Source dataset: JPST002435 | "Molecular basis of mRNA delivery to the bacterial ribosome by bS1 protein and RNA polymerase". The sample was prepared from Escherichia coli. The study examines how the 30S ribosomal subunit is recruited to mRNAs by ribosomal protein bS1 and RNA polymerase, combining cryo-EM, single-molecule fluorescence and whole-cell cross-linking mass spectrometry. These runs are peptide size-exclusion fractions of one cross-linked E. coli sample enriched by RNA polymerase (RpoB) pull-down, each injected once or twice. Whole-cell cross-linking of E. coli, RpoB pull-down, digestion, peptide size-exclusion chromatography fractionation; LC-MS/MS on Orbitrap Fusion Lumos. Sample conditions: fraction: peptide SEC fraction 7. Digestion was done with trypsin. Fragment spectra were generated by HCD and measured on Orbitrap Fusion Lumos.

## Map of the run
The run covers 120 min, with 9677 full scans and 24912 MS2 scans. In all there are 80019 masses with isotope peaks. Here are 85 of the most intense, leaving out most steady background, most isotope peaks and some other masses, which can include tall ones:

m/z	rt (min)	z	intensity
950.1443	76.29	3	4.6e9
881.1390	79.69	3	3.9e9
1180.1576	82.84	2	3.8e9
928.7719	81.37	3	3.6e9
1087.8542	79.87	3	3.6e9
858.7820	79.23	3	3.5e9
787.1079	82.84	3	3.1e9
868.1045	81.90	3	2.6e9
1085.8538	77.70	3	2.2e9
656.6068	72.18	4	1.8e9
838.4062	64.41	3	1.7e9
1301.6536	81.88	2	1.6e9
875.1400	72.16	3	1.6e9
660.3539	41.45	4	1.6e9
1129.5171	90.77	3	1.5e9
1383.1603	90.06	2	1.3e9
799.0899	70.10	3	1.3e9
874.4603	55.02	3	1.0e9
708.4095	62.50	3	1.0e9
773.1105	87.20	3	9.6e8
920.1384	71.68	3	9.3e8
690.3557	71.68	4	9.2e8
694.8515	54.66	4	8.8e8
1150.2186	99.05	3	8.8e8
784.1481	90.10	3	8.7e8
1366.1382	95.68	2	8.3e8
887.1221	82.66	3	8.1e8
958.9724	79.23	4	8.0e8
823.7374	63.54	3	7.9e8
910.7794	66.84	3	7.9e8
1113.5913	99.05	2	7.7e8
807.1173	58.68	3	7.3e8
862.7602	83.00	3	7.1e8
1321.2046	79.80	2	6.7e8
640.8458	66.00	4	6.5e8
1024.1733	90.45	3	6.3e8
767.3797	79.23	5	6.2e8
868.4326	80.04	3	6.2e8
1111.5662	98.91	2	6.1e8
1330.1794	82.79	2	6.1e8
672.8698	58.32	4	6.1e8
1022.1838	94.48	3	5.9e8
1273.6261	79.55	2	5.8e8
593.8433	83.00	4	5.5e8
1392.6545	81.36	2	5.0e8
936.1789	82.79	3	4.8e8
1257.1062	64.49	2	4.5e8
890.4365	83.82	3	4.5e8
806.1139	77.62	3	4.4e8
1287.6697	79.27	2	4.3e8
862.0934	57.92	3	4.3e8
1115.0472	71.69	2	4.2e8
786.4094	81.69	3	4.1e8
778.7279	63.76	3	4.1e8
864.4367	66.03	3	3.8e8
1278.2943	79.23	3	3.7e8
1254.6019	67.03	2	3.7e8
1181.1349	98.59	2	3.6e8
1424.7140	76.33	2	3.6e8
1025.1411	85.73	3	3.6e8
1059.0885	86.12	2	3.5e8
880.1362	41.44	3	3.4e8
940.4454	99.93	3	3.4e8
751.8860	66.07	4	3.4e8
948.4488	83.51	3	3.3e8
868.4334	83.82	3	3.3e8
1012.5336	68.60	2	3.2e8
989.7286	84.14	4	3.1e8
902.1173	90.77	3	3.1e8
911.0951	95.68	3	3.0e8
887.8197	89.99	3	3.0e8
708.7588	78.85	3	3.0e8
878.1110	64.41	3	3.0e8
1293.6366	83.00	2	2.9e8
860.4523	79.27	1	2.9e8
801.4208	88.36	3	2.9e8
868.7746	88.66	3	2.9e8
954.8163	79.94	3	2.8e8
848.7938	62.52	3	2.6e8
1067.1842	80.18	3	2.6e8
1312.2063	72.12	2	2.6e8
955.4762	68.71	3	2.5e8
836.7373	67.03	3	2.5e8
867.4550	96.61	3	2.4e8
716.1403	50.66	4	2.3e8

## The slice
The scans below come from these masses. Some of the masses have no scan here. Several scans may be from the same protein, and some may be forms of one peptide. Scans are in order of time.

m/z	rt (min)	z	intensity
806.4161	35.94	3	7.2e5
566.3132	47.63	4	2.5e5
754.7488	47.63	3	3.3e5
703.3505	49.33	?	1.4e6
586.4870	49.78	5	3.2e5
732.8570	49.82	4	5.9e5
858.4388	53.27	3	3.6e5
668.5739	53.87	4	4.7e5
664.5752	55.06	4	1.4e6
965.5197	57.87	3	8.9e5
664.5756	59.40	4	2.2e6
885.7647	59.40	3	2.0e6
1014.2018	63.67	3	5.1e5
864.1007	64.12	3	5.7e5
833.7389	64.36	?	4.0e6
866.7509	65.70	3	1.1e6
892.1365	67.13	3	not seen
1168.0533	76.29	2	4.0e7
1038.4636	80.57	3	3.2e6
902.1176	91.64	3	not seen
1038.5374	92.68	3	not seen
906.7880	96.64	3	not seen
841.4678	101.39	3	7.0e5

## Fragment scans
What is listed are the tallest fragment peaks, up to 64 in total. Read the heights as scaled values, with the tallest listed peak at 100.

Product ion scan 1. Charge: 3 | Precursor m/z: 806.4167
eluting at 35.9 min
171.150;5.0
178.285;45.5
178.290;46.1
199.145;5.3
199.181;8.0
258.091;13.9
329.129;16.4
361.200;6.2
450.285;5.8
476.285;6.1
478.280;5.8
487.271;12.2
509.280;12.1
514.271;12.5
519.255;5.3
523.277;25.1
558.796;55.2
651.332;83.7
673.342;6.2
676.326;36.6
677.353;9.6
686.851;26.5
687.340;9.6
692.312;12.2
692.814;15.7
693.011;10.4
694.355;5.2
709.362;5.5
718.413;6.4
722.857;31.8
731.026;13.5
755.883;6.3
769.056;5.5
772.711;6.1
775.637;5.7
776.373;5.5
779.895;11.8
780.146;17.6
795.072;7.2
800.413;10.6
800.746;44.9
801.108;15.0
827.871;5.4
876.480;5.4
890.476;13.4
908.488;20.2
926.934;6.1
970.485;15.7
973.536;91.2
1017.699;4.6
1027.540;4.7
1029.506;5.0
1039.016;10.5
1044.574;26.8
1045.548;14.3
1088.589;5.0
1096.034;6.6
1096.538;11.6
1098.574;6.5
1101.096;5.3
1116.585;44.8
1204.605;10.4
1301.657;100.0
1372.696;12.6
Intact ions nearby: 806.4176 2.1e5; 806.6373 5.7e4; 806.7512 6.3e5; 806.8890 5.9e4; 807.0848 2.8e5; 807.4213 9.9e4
Call: LLNHSELTHAPC[+57.0215]APGTLETLSR
How sure: 0.99
Close rivals: nothing close
Protein: Serine/threonine kinase YeaG (yeaG, P0ACY5)
Fragment assignments: a2 = 199.181, int(PC[+57.0215]) = 258.091, int(APC[+57.0215]) = 329.129, a4 = 450.285, y4 = 476.285, b4 = 478.280, y9(2+) = 487.271, b9-18(2+) = 514.271, b9(2+) = 523.277, b10(2+) = 558.796, y12(2+) = 651.332, y13(2+) = 686.851, b12(2+) = 687.340, y19(3+) = 693.011, b6 = 694.355, y6 = 718.413, b13(2+) = 722.857, y20(3+) = 731.026, precursor-18(3+) = 800.413, precursor-17(3+) = 800.746, y8 = 876.480, b8-18 = 890.476, b8 = 908.488, y18(2+) = 970.485, y9 = 973.536, b9-18 = 1027.540, y19(2+) = 1039.016, y10 = 1044.574, b9 = 1045.548, a10 = 1088.589, y20(2+) = 1096.034, y20(2+)+i = 1096.538, b10-18 = 1098.574, b10 = 1116.585, y11 = 1204.605, y12 = 1301.657, y13 = 1372.696

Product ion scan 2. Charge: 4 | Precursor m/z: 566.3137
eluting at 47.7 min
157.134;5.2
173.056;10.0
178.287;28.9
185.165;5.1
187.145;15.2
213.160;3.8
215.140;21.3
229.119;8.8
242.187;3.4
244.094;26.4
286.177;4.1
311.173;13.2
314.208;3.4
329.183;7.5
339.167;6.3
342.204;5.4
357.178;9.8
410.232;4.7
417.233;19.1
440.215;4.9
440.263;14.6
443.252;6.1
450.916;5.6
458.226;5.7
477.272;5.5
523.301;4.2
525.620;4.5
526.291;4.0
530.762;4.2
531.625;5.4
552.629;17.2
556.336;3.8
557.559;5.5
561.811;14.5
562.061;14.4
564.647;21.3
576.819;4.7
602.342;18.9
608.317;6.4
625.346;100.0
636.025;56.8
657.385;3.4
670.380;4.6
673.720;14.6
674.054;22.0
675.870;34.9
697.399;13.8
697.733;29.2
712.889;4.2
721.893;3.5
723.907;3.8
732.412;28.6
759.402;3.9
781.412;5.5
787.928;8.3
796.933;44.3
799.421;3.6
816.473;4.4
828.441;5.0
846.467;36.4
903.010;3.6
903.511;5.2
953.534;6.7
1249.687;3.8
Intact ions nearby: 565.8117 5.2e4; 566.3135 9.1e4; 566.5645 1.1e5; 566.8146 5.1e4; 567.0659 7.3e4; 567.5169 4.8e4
Call: GDALTLVELTPAQHFTKPPAR
How sure: 0.99
Close rivals: nothing close
Protein: DNA topoisomerase 1 (topA, P06612)
Fragment assignments: b2 = 173.056, int(LV-28) = 185.165, int(LT-28) = 187.145, int(LV) = 213.160, int(LT) = 215.140, int(VE) = 229.119, b3 = 244.094, int(ALT) = 286.177, int(TLV) = 314.208, a4 = 329.183, b4-18 = 339.167, int(LVE) = 342.204, b4 = 357.178, y11(3+) = 417.233, b5-18 = 440.215, y4 = 440.263, int(TLVE) = 443.252, y12(3+) = 450.916, b5 = 458.226, y8(2+) = 477.272, y19(4+) = 523.301, y14(3+) = 531.625, precursor-18(4+) = 561.811, precursor-17(4+) = 562.061, y15(3+) = 564.647, y10(2+) = 576.819, y16(3+) = 602.342, y11(2+) = 625.346, y17(3+) = 636.025, b7 = 670.380, y18(3+) = 673.720, y18(3+)+i = 674.054, y12(2+) = 675.870, y19(3+) = 697.399, y19(3+)+i = 697.733, y13(2+) = 732.412, b8-18 = 781.412, y14-18(2+) = 787.928, y14(2+) = 796.933, b8 = 799.421, y7 = 816.473, y15(2+) = 846.467, y16(2+) = 903.010, y16(2+)+i = 903.511, y8 = 953.534, y11 = 1249.687

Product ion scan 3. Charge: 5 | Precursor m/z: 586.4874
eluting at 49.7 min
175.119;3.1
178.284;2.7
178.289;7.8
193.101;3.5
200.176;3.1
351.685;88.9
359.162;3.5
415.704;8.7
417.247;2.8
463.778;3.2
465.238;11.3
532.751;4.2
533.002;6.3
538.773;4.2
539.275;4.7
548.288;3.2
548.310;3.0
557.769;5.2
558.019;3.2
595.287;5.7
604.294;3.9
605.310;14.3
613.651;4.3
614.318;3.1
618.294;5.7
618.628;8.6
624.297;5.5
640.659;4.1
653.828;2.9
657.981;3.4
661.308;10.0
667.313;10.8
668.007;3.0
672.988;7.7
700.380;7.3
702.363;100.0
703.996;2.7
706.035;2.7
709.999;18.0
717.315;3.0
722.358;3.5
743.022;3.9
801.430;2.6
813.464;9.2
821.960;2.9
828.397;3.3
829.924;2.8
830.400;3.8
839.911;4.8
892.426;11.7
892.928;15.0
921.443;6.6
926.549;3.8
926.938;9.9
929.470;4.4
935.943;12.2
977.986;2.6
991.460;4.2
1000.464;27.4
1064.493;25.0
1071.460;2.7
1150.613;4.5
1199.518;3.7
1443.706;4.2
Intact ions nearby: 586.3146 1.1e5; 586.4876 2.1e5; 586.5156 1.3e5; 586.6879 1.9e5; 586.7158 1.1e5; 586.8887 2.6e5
Call: MRHYEIVFMVHPDQSEQVPGMIER
How sure: 0.99
Close rivals: nothing close
Protein: Small ribosomal subunit protein bS6 (rpsF, P0A4D1)
Fragment assignments: y1 = 175.119, y6(2+) = 351.685, b5(2+) = 359.162, b6(2+) = 415.704, y3 = 417.247, b7(2+) = 465.238, b8(2+) = 538.773, b8(2+)+i = 539.275, y4 = 548.288, b14(3+) = 595.287, b9(2+) = 604.294, y5 = 605.310, y16(3+) = 618.294, y16(3+)+i = 618.628, b15(3+) = 624.297, b10(2+) = 653.828, b16(3+) = 667.313, y6 = 702.363, b17(3+) = 709.999, b5 = 717.315, b11(2+) = 722.358, b18(3+) = 743.022, y7 = 801.430, b13(2+) = 828.397, b6 = 830.400, b14(2+) = 892.426, b14(2+)+i = 892.928, y16(2+) = 926.938, b7 = 929.470, b15(2+) = 935.943, b16-18(2+) = 991.460, b16(2+) = 1000.464, b17(2+) = 1064.493, b11 = 1443.706

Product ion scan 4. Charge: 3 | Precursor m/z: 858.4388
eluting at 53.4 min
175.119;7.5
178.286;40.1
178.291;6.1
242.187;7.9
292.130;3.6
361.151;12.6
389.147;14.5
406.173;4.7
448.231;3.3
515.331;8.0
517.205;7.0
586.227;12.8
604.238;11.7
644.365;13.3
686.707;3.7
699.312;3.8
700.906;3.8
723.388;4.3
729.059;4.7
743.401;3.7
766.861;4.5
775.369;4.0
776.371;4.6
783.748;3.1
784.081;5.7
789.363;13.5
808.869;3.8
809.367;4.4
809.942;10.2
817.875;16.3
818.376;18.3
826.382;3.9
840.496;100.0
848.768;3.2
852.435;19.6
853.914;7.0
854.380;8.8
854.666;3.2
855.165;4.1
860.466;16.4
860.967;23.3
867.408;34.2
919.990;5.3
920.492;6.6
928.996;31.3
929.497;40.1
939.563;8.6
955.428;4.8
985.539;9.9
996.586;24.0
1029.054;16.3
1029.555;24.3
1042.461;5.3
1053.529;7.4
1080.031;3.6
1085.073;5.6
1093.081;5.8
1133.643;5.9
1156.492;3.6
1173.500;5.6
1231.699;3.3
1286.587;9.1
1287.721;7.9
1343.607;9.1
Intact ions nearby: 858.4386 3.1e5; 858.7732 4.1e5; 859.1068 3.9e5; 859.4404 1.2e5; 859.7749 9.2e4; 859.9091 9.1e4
Call: AN[-17.0265]GYQSLHTSMIGPHGVPVEVQIR
How sure: 0.70
Close rivals: nothing close
Protein: Guanosine-3',5'-bis(diphosphate) 3'-pyrophosphohydrolase (spoT, P0AG25), if the peptide is right
Fragment assignments: y1 = 175.119, int(YQ) = 292.130, a4 = 361.151, b4 = 389.147, y4 = 515.331, b5 = 517.205, b6-18 = 586.227, b6 = 604.238, b7-18 = 699.312, y13(2+) = 700.906, b15(2+) = 789.363, b16-18(2+) = 808.869, b16-17(2+) = 809.367, y15(2+) = 809.942, b16(2+) = 817.875, b16(2+)+i = 818.376, a8 = 826.382, y7 = 840.496, precursor-18(3+) = 852.435, b8 = 854.380, y16(2+) = 860.466, y16(2+)+i = 860.967, b17(2+) = 867.408, y17-18(2+) = 919.990, y17-18(2+)+i = 920.492, y17(2+) = 928.996, y17(2+)+i = 929.497, y8 = 939.563, b9 = 955.428, y18(2+) = 985.539, y9 = 996.586, y19(2+) = 1029.054, y19(2+)+i = 1029.555, b10 = 1042.461, y20(2+) = 1093.081, y10 = 1133.643, b11 = 1173.500, b12 = 1286.587, y12 = 1287.721, b13 = 1343.607

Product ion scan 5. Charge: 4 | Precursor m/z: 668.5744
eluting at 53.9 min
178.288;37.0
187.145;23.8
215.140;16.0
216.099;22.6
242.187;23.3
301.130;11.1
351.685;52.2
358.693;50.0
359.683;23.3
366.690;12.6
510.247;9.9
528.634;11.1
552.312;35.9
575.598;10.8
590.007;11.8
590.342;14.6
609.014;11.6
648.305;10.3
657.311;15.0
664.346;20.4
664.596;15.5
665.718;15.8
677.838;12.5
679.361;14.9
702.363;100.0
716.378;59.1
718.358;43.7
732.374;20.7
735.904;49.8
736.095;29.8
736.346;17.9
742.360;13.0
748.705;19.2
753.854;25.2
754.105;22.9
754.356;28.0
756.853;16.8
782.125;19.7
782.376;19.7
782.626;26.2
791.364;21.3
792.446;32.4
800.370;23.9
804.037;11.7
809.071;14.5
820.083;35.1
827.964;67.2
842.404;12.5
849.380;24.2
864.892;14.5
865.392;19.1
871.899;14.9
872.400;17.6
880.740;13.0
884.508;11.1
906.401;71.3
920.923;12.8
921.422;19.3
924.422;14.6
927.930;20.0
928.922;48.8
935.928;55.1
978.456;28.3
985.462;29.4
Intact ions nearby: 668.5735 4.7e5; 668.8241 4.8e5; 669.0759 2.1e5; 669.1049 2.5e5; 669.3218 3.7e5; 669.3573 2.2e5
Call: HYEIVFM[+15.9949]VHPDQSE[+14.0157]QVPGMIER
How sure: 0.15
Close rivals: HYEIVFM[+15.9949]VHPDQSEQVPGMIE[+14.0157]R, probability 0.10
Too few site-determining ions to place the modification firmly.
Protein: Small ribosomal subunit protein bS6 (rpsF, P0A4D1), if the peptide is right
Fragment assignments (first sequence): b2 = 301.130, y6(2+) = 351.685, b16(3+) = 657.311, y6 = 702.363, b12(2+) = 756.853, b13-18(2+) = 791.364, b13(2+) = 800.370, b14(2+) = 871.899, b14(2+)+i = 872.400, b15(2+) = 935.928, b16(2+) = 985.462

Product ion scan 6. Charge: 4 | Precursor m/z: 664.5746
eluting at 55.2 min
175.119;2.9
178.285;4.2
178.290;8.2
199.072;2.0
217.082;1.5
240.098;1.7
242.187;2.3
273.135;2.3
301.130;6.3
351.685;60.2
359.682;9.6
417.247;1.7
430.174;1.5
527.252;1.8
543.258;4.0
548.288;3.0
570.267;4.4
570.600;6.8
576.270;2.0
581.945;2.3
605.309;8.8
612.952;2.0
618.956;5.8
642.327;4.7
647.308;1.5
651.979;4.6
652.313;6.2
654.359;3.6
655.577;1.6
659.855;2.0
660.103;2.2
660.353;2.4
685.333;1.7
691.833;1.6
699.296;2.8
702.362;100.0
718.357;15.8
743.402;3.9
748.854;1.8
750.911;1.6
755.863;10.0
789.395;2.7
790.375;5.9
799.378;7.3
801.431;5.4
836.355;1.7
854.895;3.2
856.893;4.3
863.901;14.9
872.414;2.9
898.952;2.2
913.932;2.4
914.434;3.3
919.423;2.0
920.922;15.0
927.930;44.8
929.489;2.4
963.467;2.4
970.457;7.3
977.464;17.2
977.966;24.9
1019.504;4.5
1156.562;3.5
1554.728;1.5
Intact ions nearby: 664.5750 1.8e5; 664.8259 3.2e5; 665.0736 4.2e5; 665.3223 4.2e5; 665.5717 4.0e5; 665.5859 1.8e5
Call: not identified

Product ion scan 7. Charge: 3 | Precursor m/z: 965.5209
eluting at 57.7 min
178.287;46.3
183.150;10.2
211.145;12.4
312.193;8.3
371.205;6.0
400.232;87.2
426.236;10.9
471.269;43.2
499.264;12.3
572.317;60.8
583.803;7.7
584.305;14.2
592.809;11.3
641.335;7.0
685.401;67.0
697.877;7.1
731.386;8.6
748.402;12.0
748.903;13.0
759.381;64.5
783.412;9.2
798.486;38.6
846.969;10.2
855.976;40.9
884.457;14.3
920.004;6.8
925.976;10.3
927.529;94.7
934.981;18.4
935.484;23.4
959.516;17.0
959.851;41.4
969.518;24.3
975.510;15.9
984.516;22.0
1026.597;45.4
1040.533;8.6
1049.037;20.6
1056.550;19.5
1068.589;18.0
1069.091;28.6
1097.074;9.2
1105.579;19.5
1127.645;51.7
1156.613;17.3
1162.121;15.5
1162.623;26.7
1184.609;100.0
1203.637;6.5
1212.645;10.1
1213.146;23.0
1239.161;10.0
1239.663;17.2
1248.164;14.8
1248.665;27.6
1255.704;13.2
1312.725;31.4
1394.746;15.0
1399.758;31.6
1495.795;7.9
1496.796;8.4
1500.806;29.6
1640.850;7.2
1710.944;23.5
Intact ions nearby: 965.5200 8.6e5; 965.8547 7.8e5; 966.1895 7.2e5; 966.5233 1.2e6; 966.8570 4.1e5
Call: VDRQPYPLSQPLTSGQTVEIITAPGAR
How sure: 0.99
Close rivals: nothing close
Protein: Guanosine-3',5'-bis(diphosphate) 3'-pyrophosphohydrolase (spoT, P0AG25)
Fragment assignments: int(PL-28) = 183.150, int(PL) = 211.145, int(PLT) = 312.193, b3 = 371.205, y4 = 400.232, int(PLSQ) = 426.236, y5 = 471.269, b4 = 499.264, y6 = 572.317, b10-18(2+) = 583.803, int(PLTSGQ) = 584.305, b10(2+) = 592.809, b11(2+) = 641.335, y7 = 685.401, b12(2+) = 697.877, a6 = 731.386, b13(2+) = 748.402, b13(2+)+i = 748.903, b6 = 759.381, y8 = 798.486, y17-18(2+) = 846.969, y17(2+) = 855.976, b16(2+) = 884.457, y18(2+) = 920.004, b17-18(2+) = 925.976, y9 = 927.529, b17(2+) = 934.981, b17(2+)+i = 935.484, precursor-18(3+) = 959.516, precursor-17(3+) = 959.851, b8 = 969.518, b18-18(2+) = 975.510, b18(2+) = 984.516, y10 = 1026.597, b19-17(2+) = 1040.533, b19(2+) = 1049.037, b9 = 1056.550, y21(2+) = 1068.589, y21(2+)+i = 1069.091, b20-17(2+) = 1097.074, b20(2+) = 1105.579, y11 = 1127.645, a10 = 1156.613, b21(2+) = 1162.121, b21(2+)+i = 1162.623, b10 = 1184.609, b22-18(2+) = 1203.637, b22(2+) = 1212.645, b22(2+)+i = 1213.146, b23-18(2+) = 1239.161, b23-18(2+)+i = 1239.663, b23(2+) = 1248.164, b23(2+)+i = 1248.665, y12 = 1255.704, y13 = 1312.725, b12 = 1394.746, y14 = 1399.758, b13 = 1495.795, b13+i = 1496.796, y15 = 1500.806, y17 = 1710.944

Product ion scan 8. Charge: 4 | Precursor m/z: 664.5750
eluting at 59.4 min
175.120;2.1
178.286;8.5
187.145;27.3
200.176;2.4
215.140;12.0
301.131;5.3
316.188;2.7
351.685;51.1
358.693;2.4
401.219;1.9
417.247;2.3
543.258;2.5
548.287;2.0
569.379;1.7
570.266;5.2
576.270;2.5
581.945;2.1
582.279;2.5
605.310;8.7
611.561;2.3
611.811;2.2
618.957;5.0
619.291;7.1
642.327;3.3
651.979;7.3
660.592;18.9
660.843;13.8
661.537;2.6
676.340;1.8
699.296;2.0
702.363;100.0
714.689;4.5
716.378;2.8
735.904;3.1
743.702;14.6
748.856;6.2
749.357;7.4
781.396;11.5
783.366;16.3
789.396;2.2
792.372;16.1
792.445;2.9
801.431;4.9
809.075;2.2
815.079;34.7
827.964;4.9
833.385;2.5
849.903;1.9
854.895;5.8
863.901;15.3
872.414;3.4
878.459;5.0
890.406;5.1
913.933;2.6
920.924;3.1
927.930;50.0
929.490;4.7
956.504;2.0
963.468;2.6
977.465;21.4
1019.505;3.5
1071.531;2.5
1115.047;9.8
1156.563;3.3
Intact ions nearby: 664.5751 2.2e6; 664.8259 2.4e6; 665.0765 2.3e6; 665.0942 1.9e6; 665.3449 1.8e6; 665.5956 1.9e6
Relative to scan 3, the neutral mass is about 273.13 Da lighter. The peaks in common include scan 3's y1, y3, y4, y5, y6, y6(2+) and y7. Moved by the same mass, divided by the ion's charge: that scan's b16(2+) to 863.901 (b14(2+) here), b16(3+) to 576.270 (b14(3+) here), b17(2+) to 927.930 (b15(2+) here), b17(3+) to 618.957 (b15(3+) here), b18(3+) to 651.979 (b16(3+) here).
Call: HYEIVFMVHPDQSE[+14.0157]QVPGMIER
How sure: 0.90
Close rivals: nothing close
Protein: Small ribosomal subunit protein bS6 (rpsF, P0A4D1)
Fragment assignments: y1 = 175.120, b2 = 301.131, y6(2+) = 351.685, y7(2+) = 401.219, y3 = 417.247, b4 = 543.258, y4 = 548.287, b14(3+) = 576.270, y5 = 605.310, b15(3+) = 618.957, b15(3+)+i = 619.291, b5 = 642.327, b16(3+) = 651.979, int(PDQSE[+14.0157]Q) = 699.296, y6 = 702.363, b12(2+) = 748.856, b12(2+)+i = 749.357, b13-18(2+) = 783.366, b6 = 789.396, b13(2+) = 792.372, y7 = 801.431, b14-18(2+) = 854.895, b14(2+) = 863.901, b15(2+) = 927.930, y8 = 929.490, b16(2+) = 977.465, b8 = 1019.505, b9 = 1156.563

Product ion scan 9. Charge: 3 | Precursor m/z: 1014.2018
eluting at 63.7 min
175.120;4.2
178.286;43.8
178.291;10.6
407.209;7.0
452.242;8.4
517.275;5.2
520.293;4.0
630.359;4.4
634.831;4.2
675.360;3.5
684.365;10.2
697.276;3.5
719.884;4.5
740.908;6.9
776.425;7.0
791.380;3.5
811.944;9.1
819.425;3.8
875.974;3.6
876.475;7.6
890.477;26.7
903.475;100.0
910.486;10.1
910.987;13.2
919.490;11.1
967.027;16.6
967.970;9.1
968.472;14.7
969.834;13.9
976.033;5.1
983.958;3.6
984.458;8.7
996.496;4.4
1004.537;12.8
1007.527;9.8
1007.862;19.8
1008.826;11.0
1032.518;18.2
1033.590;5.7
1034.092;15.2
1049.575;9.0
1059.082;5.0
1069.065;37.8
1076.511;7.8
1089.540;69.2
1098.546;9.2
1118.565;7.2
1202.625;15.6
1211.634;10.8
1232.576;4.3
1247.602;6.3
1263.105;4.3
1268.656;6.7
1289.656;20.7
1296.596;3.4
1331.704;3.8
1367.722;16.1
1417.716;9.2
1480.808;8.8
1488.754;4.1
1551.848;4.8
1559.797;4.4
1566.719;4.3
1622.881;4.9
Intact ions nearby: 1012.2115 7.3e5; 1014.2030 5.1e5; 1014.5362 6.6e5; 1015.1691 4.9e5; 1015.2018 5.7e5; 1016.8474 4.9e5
Call: RLGAIC[+57.0215]GTAFLEQALAIEWQHGDLTLR as its M+1 isotope
How sure: 0.60
Close rivals: nothing close
Protein: DNA mismatch repair protein MutL (mutL, P23367), if the peptide is right
Fragment assignments: y1 = 175.120, y11-18(2+) = 675.360, y11(2+) = 684.365, y12(2+) = 719.884, y13(2+) = 776.425, y14(2+) = 811.944, y15(2+) = 875.974, y15(2+)+i = 876.475, precursor-18(3+) = 1007.862, y11 = 1367.722, y13 = 1551.848, y14 = 1622.881

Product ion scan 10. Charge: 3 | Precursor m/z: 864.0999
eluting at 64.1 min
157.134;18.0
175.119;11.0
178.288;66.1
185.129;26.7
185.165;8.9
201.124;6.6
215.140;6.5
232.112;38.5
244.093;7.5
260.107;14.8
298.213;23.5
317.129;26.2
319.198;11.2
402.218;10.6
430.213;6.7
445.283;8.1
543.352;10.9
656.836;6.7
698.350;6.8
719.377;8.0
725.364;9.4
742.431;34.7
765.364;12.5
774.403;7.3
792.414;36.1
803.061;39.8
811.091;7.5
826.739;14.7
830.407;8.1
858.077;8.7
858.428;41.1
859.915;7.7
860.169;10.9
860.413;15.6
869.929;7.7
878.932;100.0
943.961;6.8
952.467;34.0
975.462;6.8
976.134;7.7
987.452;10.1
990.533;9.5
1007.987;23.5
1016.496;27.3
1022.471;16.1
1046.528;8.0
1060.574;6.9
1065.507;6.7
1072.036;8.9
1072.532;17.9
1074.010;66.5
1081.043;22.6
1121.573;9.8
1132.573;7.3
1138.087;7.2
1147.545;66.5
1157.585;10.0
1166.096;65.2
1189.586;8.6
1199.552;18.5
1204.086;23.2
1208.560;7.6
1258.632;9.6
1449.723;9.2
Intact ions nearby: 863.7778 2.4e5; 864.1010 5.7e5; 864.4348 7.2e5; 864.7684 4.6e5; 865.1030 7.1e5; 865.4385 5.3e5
Call: no confident match

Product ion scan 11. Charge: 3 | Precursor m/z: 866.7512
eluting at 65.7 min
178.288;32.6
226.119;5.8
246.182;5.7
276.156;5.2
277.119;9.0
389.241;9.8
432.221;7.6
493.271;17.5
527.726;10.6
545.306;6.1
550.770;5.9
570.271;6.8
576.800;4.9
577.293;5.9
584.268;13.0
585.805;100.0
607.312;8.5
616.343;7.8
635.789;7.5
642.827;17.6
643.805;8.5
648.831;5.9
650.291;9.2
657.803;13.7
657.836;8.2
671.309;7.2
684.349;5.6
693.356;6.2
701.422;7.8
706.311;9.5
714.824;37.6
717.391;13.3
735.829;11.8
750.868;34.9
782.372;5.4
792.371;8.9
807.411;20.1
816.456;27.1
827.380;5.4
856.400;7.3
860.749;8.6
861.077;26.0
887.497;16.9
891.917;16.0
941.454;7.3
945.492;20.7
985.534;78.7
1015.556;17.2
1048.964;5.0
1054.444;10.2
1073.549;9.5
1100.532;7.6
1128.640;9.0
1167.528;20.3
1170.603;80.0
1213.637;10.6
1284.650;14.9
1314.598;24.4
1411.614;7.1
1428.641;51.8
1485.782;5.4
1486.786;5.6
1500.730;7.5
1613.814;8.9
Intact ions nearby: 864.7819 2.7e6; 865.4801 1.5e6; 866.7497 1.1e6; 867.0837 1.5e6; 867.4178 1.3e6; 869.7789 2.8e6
Call: SPVNDHPFC[+57.0215]LFNPQEDAQILEK
How sure: 0.99
Close rivals: nothing close
Protein: Serine/threonine kinase YeaG (yeaG, P0ACY5)
Fragment assignments: int(PQ) = 226.119, y2 = 276.156, y3 = 389.241, b9(2+) = 527.726, y10-18(2+) = 576.800, y10-17(2+) = 577.293, b10(2+) = 584.268, y10(2+) = 585.805, y11(2+) = 642.827, b6 = 650.291, b11(2+) = 657.803, y6 = 701.422, b12-17(2+) = 706.311, b12(2+) = 714.824, y7 = 816.456, b14(2+) = 827.380, precursor-18(3+) = 860.749, precursor-17(3+) = 861.077, y8 = 945.492, b18(2+) = 1048.964, b9 = 1054.444, y9 = 1073.549, b10 = 1167.528, y10 = 1170.603, y11 = 1284.650, b11 = 1314.598, b12-17 = 1411.614, b12 = 1428.641

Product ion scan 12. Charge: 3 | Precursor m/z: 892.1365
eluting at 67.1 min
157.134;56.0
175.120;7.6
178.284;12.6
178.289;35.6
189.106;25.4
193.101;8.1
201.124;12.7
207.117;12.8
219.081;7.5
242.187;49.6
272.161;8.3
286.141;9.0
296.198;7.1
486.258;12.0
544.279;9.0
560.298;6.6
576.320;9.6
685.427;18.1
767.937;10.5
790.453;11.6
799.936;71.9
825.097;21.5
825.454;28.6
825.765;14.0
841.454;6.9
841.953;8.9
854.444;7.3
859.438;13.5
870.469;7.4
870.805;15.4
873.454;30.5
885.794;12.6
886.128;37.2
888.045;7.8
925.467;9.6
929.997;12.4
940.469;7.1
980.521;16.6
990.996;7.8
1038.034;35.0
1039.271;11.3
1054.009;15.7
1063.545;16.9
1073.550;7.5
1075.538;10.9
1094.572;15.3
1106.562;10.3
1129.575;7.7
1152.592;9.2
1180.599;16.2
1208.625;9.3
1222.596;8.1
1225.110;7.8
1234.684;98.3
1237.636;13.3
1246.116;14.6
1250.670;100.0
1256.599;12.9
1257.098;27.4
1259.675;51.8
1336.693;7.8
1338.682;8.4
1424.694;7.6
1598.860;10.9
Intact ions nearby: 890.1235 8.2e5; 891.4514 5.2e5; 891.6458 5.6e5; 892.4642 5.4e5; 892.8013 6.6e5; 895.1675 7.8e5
Call: PPSVYPLAPGSAAQTNSM[+15.9949]VTLGC[+57.0215]LVK
How sure: 0.80
Close rivals: nothing close
Fragment assignments: b5 = 544.279, y5 = 576.320, y7 = 790.453, b8 = 825.454, precursor-18(3+) = 886.128, y18(2+) = 925.467, y10-17 = 1106.562, y11 = 1237.636, b14 = 1336.693, y12 = 1338.682

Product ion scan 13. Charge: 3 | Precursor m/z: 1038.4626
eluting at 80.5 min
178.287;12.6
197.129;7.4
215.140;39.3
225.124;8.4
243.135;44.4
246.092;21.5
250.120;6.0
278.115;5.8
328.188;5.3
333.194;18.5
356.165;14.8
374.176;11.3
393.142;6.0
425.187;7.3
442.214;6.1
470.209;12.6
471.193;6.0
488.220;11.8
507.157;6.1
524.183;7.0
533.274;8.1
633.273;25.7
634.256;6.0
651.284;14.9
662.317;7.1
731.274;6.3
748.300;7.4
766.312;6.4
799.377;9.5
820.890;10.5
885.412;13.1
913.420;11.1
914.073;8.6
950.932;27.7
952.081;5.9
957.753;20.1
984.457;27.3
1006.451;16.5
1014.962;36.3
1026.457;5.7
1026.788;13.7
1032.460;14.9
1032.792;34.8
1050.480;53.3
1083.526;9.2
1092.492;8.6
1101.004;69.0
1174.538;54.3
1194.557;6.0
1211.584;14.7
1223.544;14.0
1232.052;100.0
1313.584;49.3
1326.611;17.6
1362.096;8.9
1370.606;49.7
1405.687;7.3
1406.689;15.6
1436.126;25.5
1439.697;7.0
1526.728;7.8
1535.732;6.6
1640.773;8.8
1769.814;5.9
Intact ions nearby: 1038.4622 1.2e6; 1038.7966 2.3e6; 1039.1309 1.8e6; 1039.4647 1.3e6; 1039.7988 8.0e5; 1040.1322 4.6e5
Call: ELMNYDFTAQMENSLDQVANHEAEWK
How sure: 0.99
Close rivals: nothing close
Protein: DNA topoisomerase 1 (topA, P06612)
Fragment assignments: a2 = 215.140, b2-18 = 225.124, b2 = 243.135, int(MN) = 246.092, int(NY-28) = 250.120, int(NY) = 278.115, y2 = 333.194, b3-18 = 356.165, b3 = 374.176, int(NYD) = 393.142, b4-18 = 470.209, b4-17 = 471.193, b4 = 488.220, int(MNYD) = 524.183, y4 = 533.274, b5-18 = 633.273, b5-17 = 634.256, b5 = 651.284, y5 = 662.317, b6-18 = 748.300, b6 = 766.312, y6 = 799.377, y14(2+) = 820.890, y15(2+) = 885.412, y7 = 913.420, y23(3+) = 914.073, y16(2+) = 950.932, y24(3+) = 957.753, y8 = 984.457, y17-17(2+) = 1006.451, y17(2+) = 1014.962, precursor-18(3+) = 1032.460, precursor-17(3+) = 1032.792, y18(2+) = 1050.480, y9 = 1083.526, y19-17(2+) = 1092.492, y19(2+) = 1101.004, y20(2+) = 1174.538, y10-17 = 1194.557, y10 = 1211.584, y21-17(2+) = 1223.544, y21(2+) = 1232.052, y22(2+) = 1313.584, y11 = 1326.611, y23-17(2+) = 1362.096, y23(2+) = 1370.606, y24(2+) = 1436.126, y12 = 1439.697, y13 = 1526.728, y14 = 1640.773, y15 = 1769.814

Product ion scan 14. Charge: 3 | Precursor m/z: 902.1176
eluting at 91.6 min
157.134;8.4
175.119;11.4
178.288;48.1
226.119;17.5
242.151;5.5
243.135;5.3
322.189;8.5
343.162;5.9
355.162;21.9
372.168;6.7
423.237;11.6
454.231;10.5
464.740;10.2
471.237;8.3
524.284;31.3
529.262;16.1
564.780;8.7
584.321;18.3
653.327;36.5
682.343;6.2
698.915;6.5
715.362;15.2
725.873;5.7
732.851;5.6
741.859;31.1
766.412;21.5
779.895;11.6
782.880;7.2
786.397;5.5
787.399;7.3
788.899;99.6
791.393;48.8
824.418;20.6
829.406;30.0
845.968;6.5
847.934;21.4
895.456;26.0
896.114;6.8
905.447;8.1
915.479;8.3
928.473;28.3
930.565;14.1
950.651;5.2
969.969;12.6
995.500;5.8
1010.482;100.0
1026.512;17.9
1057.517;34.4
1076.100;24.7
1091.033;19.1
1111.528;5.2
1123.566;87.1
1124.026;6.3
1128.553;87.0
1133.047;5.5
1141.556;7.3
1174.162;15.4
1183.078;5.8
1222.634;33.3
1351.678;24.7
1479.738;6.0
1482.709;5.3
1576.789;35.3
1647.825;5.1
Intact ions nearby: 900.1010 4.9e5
Call: AHYVLMNVEAPQEVIDELETTFR
How sure: 0.99
Close rivals: nothing close
Protein: Small ribosomal subunit protein bS6 (rpsF, P0A4D1)
Fragment assignments: y1 = 175.119, int(PQ) = 226.119, int(EL) = 243.135, y2 = 322.189, int(NVE) = 343.162, int(PQE) = 355.162, b3 = 372.168, y3 = 423.237, int(PQEV) = 454.231, b8(2+) = 464.740, b4 = 471.237, y4 = 524.284, b9(2+) = 529.262, b10(2+) = 564.780, b5 = 584.321, y5 = 653.327, int(PQEVID) = 682.343, b6 = 715.362, b13-18(2+) = 732.851, b13(2+) = 741.859, y6 = 766.412, y13-18(2+) = 779.895, b14-17(2+) = 782.880, y13(2+) = 788.899, b14(2+) = 791.393, y14(2+) = 824.418, b7 = 829.406, b15(2+) = 847.934, y7 = 895.456, precursor-18(3+) = 896.114, b16(2+) = 905.447, b8 = 928.473, b17(2+) = 969.969, y17(2+) = 995.500, y8 = 1010.482, b18(2+) = 1026.512, b9 = 1057.517, b19(2+) = 1091.033, b10-17 = 1111.528, y9 = 1123.566, b10 = 1128.553, b20-17(2+) = 1133.047, b20(2+) = 1141.556, b21-18(2+) = 1183.078, y10 = 1222.634, y11 = 1351.678, y12 = 1479.738, b13 = 1482.709, y13 = 1576.789, y14 = 1647.825

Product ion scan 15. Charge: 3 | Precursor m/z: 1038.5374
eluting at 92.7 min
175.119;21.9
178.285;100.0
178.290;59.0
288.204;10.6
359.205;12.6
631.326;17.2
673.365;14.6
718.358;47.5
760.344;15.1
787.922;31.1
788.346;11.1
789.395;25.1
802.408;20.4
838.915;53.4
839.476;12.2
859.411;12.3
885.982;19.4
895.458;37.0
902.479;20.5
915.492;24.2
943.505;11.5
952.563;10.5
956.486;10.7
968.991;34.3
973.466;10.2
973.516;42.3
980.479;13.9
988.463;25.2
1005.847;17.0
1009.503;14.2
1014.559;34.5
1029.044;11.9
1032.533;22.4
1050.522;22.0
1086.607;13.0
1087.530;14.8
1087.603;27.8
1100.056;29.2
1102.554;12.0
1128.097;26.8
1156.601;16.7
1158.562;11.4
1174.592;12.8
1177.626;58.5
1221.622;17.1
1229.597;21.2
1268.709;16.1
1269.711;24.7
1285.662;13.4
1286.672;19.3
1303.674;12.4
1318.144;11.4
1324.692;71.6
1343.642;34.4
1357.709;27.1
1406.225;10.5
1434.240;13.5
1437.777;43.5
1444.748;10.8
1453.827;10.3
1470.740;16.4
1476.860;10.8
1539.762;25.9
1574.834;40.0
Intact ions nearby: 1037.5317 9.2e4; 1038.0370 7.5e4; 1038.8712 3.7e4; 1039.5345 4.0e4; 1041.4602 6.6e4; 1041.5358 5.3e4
Call: VFNFDHVEVAANPVHLFYVLEQQIER
How sure: 0.99
Close rivals: nothing close
Protein: Serine/threonine kinase YeaG (yeaG, P0ACY5)
Fragment assignments: y1 = 175.119, y5 = 673.365, b6 = 760.344, y12(2+) = 787.922, y6 = 802.408, b15(2+) = 838.915, b7 = 859.411, y14(2+) = 885.982, b16(2+) = 895.458, y7 = 915.492, y24(3+) = 956.486, b17(2+) = 968.991, b8 = 988.463, y8 = 1014.559, precursor-18(3+) = 1032.533, b18(2+) = 1050.522, b9 = 1087.530, b19(2+) = 1100.056, y19(2+) = 1128.097, b20(2+) = 1156.601, b10 = 1158.562, y9 = 1177.626, b11 = 1229.597, y22(2+) = 1303.674, y10 = 1324.692, b12 = 1343.642, y24(2+) = 1434.240, y11 = 1437.777, b14 = 1539.762, y12 = 1574.834

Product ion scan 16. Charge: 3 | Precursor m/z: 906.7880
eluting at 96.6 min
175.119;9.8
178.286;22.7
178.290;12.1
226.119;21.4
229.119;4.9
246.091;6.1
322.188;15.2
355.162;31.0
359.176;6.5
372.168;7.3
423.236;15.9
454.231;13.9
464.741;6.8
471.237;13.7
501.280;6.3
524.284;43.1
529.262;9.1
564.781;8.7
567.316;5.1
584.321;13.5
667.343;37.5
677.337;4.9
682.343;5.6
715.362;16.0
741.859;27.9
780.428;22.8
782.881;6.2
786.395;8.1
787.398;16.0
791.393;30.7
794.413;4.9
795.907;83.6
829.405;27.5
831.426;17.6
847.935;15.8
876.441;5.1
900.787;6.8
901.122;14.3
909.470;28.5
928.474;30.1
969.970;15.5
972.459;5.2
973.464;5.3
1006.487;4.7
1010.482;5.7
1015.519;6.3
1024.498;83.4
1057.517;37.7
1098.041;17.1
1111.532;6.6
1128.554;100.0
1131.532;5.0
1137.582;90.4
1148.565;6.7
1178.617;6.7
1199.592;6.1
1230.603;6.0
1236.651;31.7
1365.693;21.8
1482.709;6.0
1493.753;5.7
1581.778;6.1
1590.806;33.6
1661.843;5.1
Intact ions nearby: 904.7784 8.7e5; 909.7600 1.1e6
Compared with scan 14, the neutral mass is about 14.01 Da heavier. Recurring here: scan 14's b13(2+), b14(2+), b15(2+), b17(2+), y1, y2, y3 and y4. Moved by the same mass, divided by the ion's charge: that scan's b19(2+) to 1098.041, b20(2+) to 1148.565, y5 to 667.343, y6 to 780.428, y7 to 909.470.
Call: AHYVLMNVEAPQEVIDELE[+14.0157]TTFR
How sure: 0.90
Close rivals: nothing close
Protein: Small ribosomal subunit protein bS6 (rpsF, P0A4D1)
Fragment assignments: y1 = 175.119, int(PQ) = 226.119, int(VE) = 229.119, int(MN) = 246.091, y2 = 322.188, int(PQE) = 355.162, int(LMN) = 359.176, b3 = 372.168, y3 = 423.236, int(PQEV) = 454.231, b8(2+) = 464.741, b4 = 471.237, y4 = 524.284, b9(2+) = 529.262, b10(2+) = 564.781, int(PQEVI) = 567.316, b5 = 584.321, y5 = 667.343, b12(2+) = 677.337, int(PQEVID) = 682.343, b6 = 715.362, b13(2+) = 741.859, y6 = 780.428, b14-17(2+) = 782.881, y13-17(2+) = 787.398, b14(2+) = 791.393, y13(2+) = 795.907, b7 = 829.405, y14(2+) = 831.426, b15(2+) = 847.935, precursor-18(3+) = 900.787, precursor-17(3+) = 901.122, y7 = 909.470, b8 = 928.474, b17(2+) = 969.970, y8-18 = 1006.487, y8 = 1024.498, b9 = 1057.517, b19(2+) = 1098.041, b10-17 = 1111.532, b10 = 1128.554, y9 = 1137.582, b20(2+) = 1148.565, y10 = 1236.651, y11 = 1365.693, b13 = 1482.709, y12 = 1493.753, b14 = 1581.778, y13 = 1590.806, y14 = 1661.843

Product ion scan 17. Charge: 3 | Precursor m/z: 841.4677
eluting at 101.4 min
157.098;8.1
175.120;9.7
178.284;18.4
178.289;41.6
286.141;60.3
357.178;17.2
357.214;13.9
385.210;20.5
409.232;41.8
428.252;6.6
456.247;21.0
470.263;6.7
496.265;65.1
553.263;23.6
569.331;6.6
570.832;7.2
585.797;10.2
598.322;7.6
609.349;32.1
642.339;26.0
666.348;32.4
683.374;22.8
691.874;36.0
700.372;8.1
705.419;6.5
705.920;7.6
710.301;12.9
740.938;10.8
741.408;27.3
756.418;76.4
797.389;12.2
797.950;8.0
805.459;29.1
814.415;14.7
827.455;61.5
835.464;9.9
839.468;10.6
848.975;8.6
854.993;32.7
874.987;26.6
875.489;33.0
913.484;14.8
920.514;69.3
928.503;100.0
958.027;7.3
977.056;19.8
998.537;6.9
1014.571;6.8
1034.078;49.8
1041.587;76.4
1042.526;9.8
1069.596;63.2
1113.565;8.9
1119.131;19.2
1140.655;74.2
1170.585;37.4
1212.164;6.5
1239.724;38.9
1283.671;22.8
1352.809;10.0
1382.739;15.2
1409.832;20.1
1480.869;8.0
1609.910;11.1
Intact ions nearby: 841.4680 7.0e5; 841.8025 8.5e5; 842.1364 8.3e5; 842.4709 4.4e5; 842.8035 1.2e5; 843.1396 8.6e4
Call: VGEVANLMVEAGLVVLTAFISPHR
How sure: 0.99
Close rivals: nothing close
Protein: Adenylyl-sulfate kinase (cysC, P0A6J2)
Fragment assignments: b2 = 157.098, y1 = 175.120, b3 = 286.141, int(GEVA) = 357.178, a4 = 357.214, b4 = 385.210, y3 = 409.232, a5 = 428.252, b5 = 456.247, y4 = 496.265, b6-17 = 553.263, y10(2+) = 570.832, y5 = 609.349, b7-17 = 666.348, b7 = 683.374, y13(2+) = 705.419, y13(2+)+i = 705.920, y14(2+) = 740.938, y6 = 756.418, b8-17 = 797.389, y15(2+) = 805.459, b8 = 814.415, y7 = 827.455, precursor-18(3+) = 835.464, y16(2+) = 854.993, b9 = 913.484, y17(2+) = 920.514, y8 = 928.503, y18(2+) = 977.056, y19(2+) = 1034.078, y9 = 1041.587, b10 = 1042.526, y20(2+) = 1069.596, b11 = 1113.565, y21(2+) = 1119.131, y10 = 1140.655, b12 = 1170.585, y23(2+) = 1212.164, y11 = 1239.724, b13 = 1283.671, y12 = 1352.809, b14 = 1382.739, y13 = 1409.832, y14 = 1480.869, y15 = 1609.910

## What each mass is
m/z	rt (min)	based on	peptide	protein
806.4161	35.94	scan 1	LLNHSELTHAPC[+57.0215]APGTLETLSR	yeaG
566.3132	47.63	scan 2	GDALTLVELTPAQHFTKPPAR	topA
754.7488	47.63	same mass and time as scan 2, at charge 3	GDALTLVELTPAQHFTKPPAR	topA
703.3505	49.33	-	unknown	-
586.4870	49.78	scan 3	MRHYEIVFMVHPDQSEQVPGMIER	rpsF
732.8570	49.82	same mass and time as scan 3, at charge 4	MRHYEIVFMVHPDQSEQVPGMIER	rpsF
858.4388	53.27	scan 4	AN[-17.0265]GYQSLHTSMIGPHGVPVEVQIR (uncertain)	spoT, if the peptide is right
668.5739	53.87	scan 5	HYEIVFM[+15.9949]VHPDQSE[+14.0157]QVPGMIER (only a guess)	rpsF, if the peptide is right
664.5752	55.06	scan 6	unknown	-
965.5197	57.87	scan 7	VDRQPYPLSQPLTSGQTVEIITAPGAR	spoT
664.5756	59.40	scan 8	HYEIVFMVHPDQSE[+14.0157]QVPGMIER	rpsF
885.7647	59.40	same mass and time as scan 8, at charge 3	HYEIVFMVHPDQSE[+14.0157]QVPGMIER	rpsF
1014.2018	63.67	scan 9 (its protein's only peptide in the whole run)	RLGAIC[+57.0215]GTAFLEQALAIEWQHGDLTLR as its M+1 isotope (uncertain)	mutL, if the peptide is right (rests on one peptide)
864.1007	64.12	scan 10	unknown	-
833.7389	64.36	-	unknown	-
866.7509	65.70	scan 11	SPVNDHPFC[+57.0215]LFNPQEDAQILEK	yeaG
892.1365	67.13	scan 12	PPSVYPLAPGSAAQTNSM[+15.9949]VTLGC[+57.0215]LVK (uncertain)	-
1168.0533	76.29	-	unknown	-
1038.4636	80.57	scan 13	ELMNYDFTAQMENSLDQVANHEAEWK	topA
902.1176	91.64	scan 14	AHYVLMNVEAPQEVIDELETTFR	rpsF
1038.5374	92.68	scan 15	VFNFDHVEVAANPVHLFYVLEQQIER	yeaG
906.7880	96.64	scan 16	AHYVLMNVEAPQEVIDELE[+14.0157]TTFR	rpsF
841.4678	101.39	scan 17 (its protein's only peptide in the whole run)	VGEVANLMVEAGLVVLTAFISPHR	cysC (rests on one peptide)

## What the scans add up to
- Scans 1, 11 and 15: 3 peptides of Serine/threonine kinase YeaG (yeaG, P0ACY5). These scans cover residues 142-163, 345-366 and 431-456 of its 644 residues.
- Scans 2 and 13: 2 peptides of DNA topoisomerase 1 (topA, P06612). These scans cover residues 456-476 and 536-561 of its 865 residues.
- Scans 3, 8, 14 and 16: 3 peptides of Small ribosomal subunit protein bS6 (rpsF, P0A4D1). These scans cover residues 1-24 and 57-79 of its 131 residues. Scan 5 may belong here too.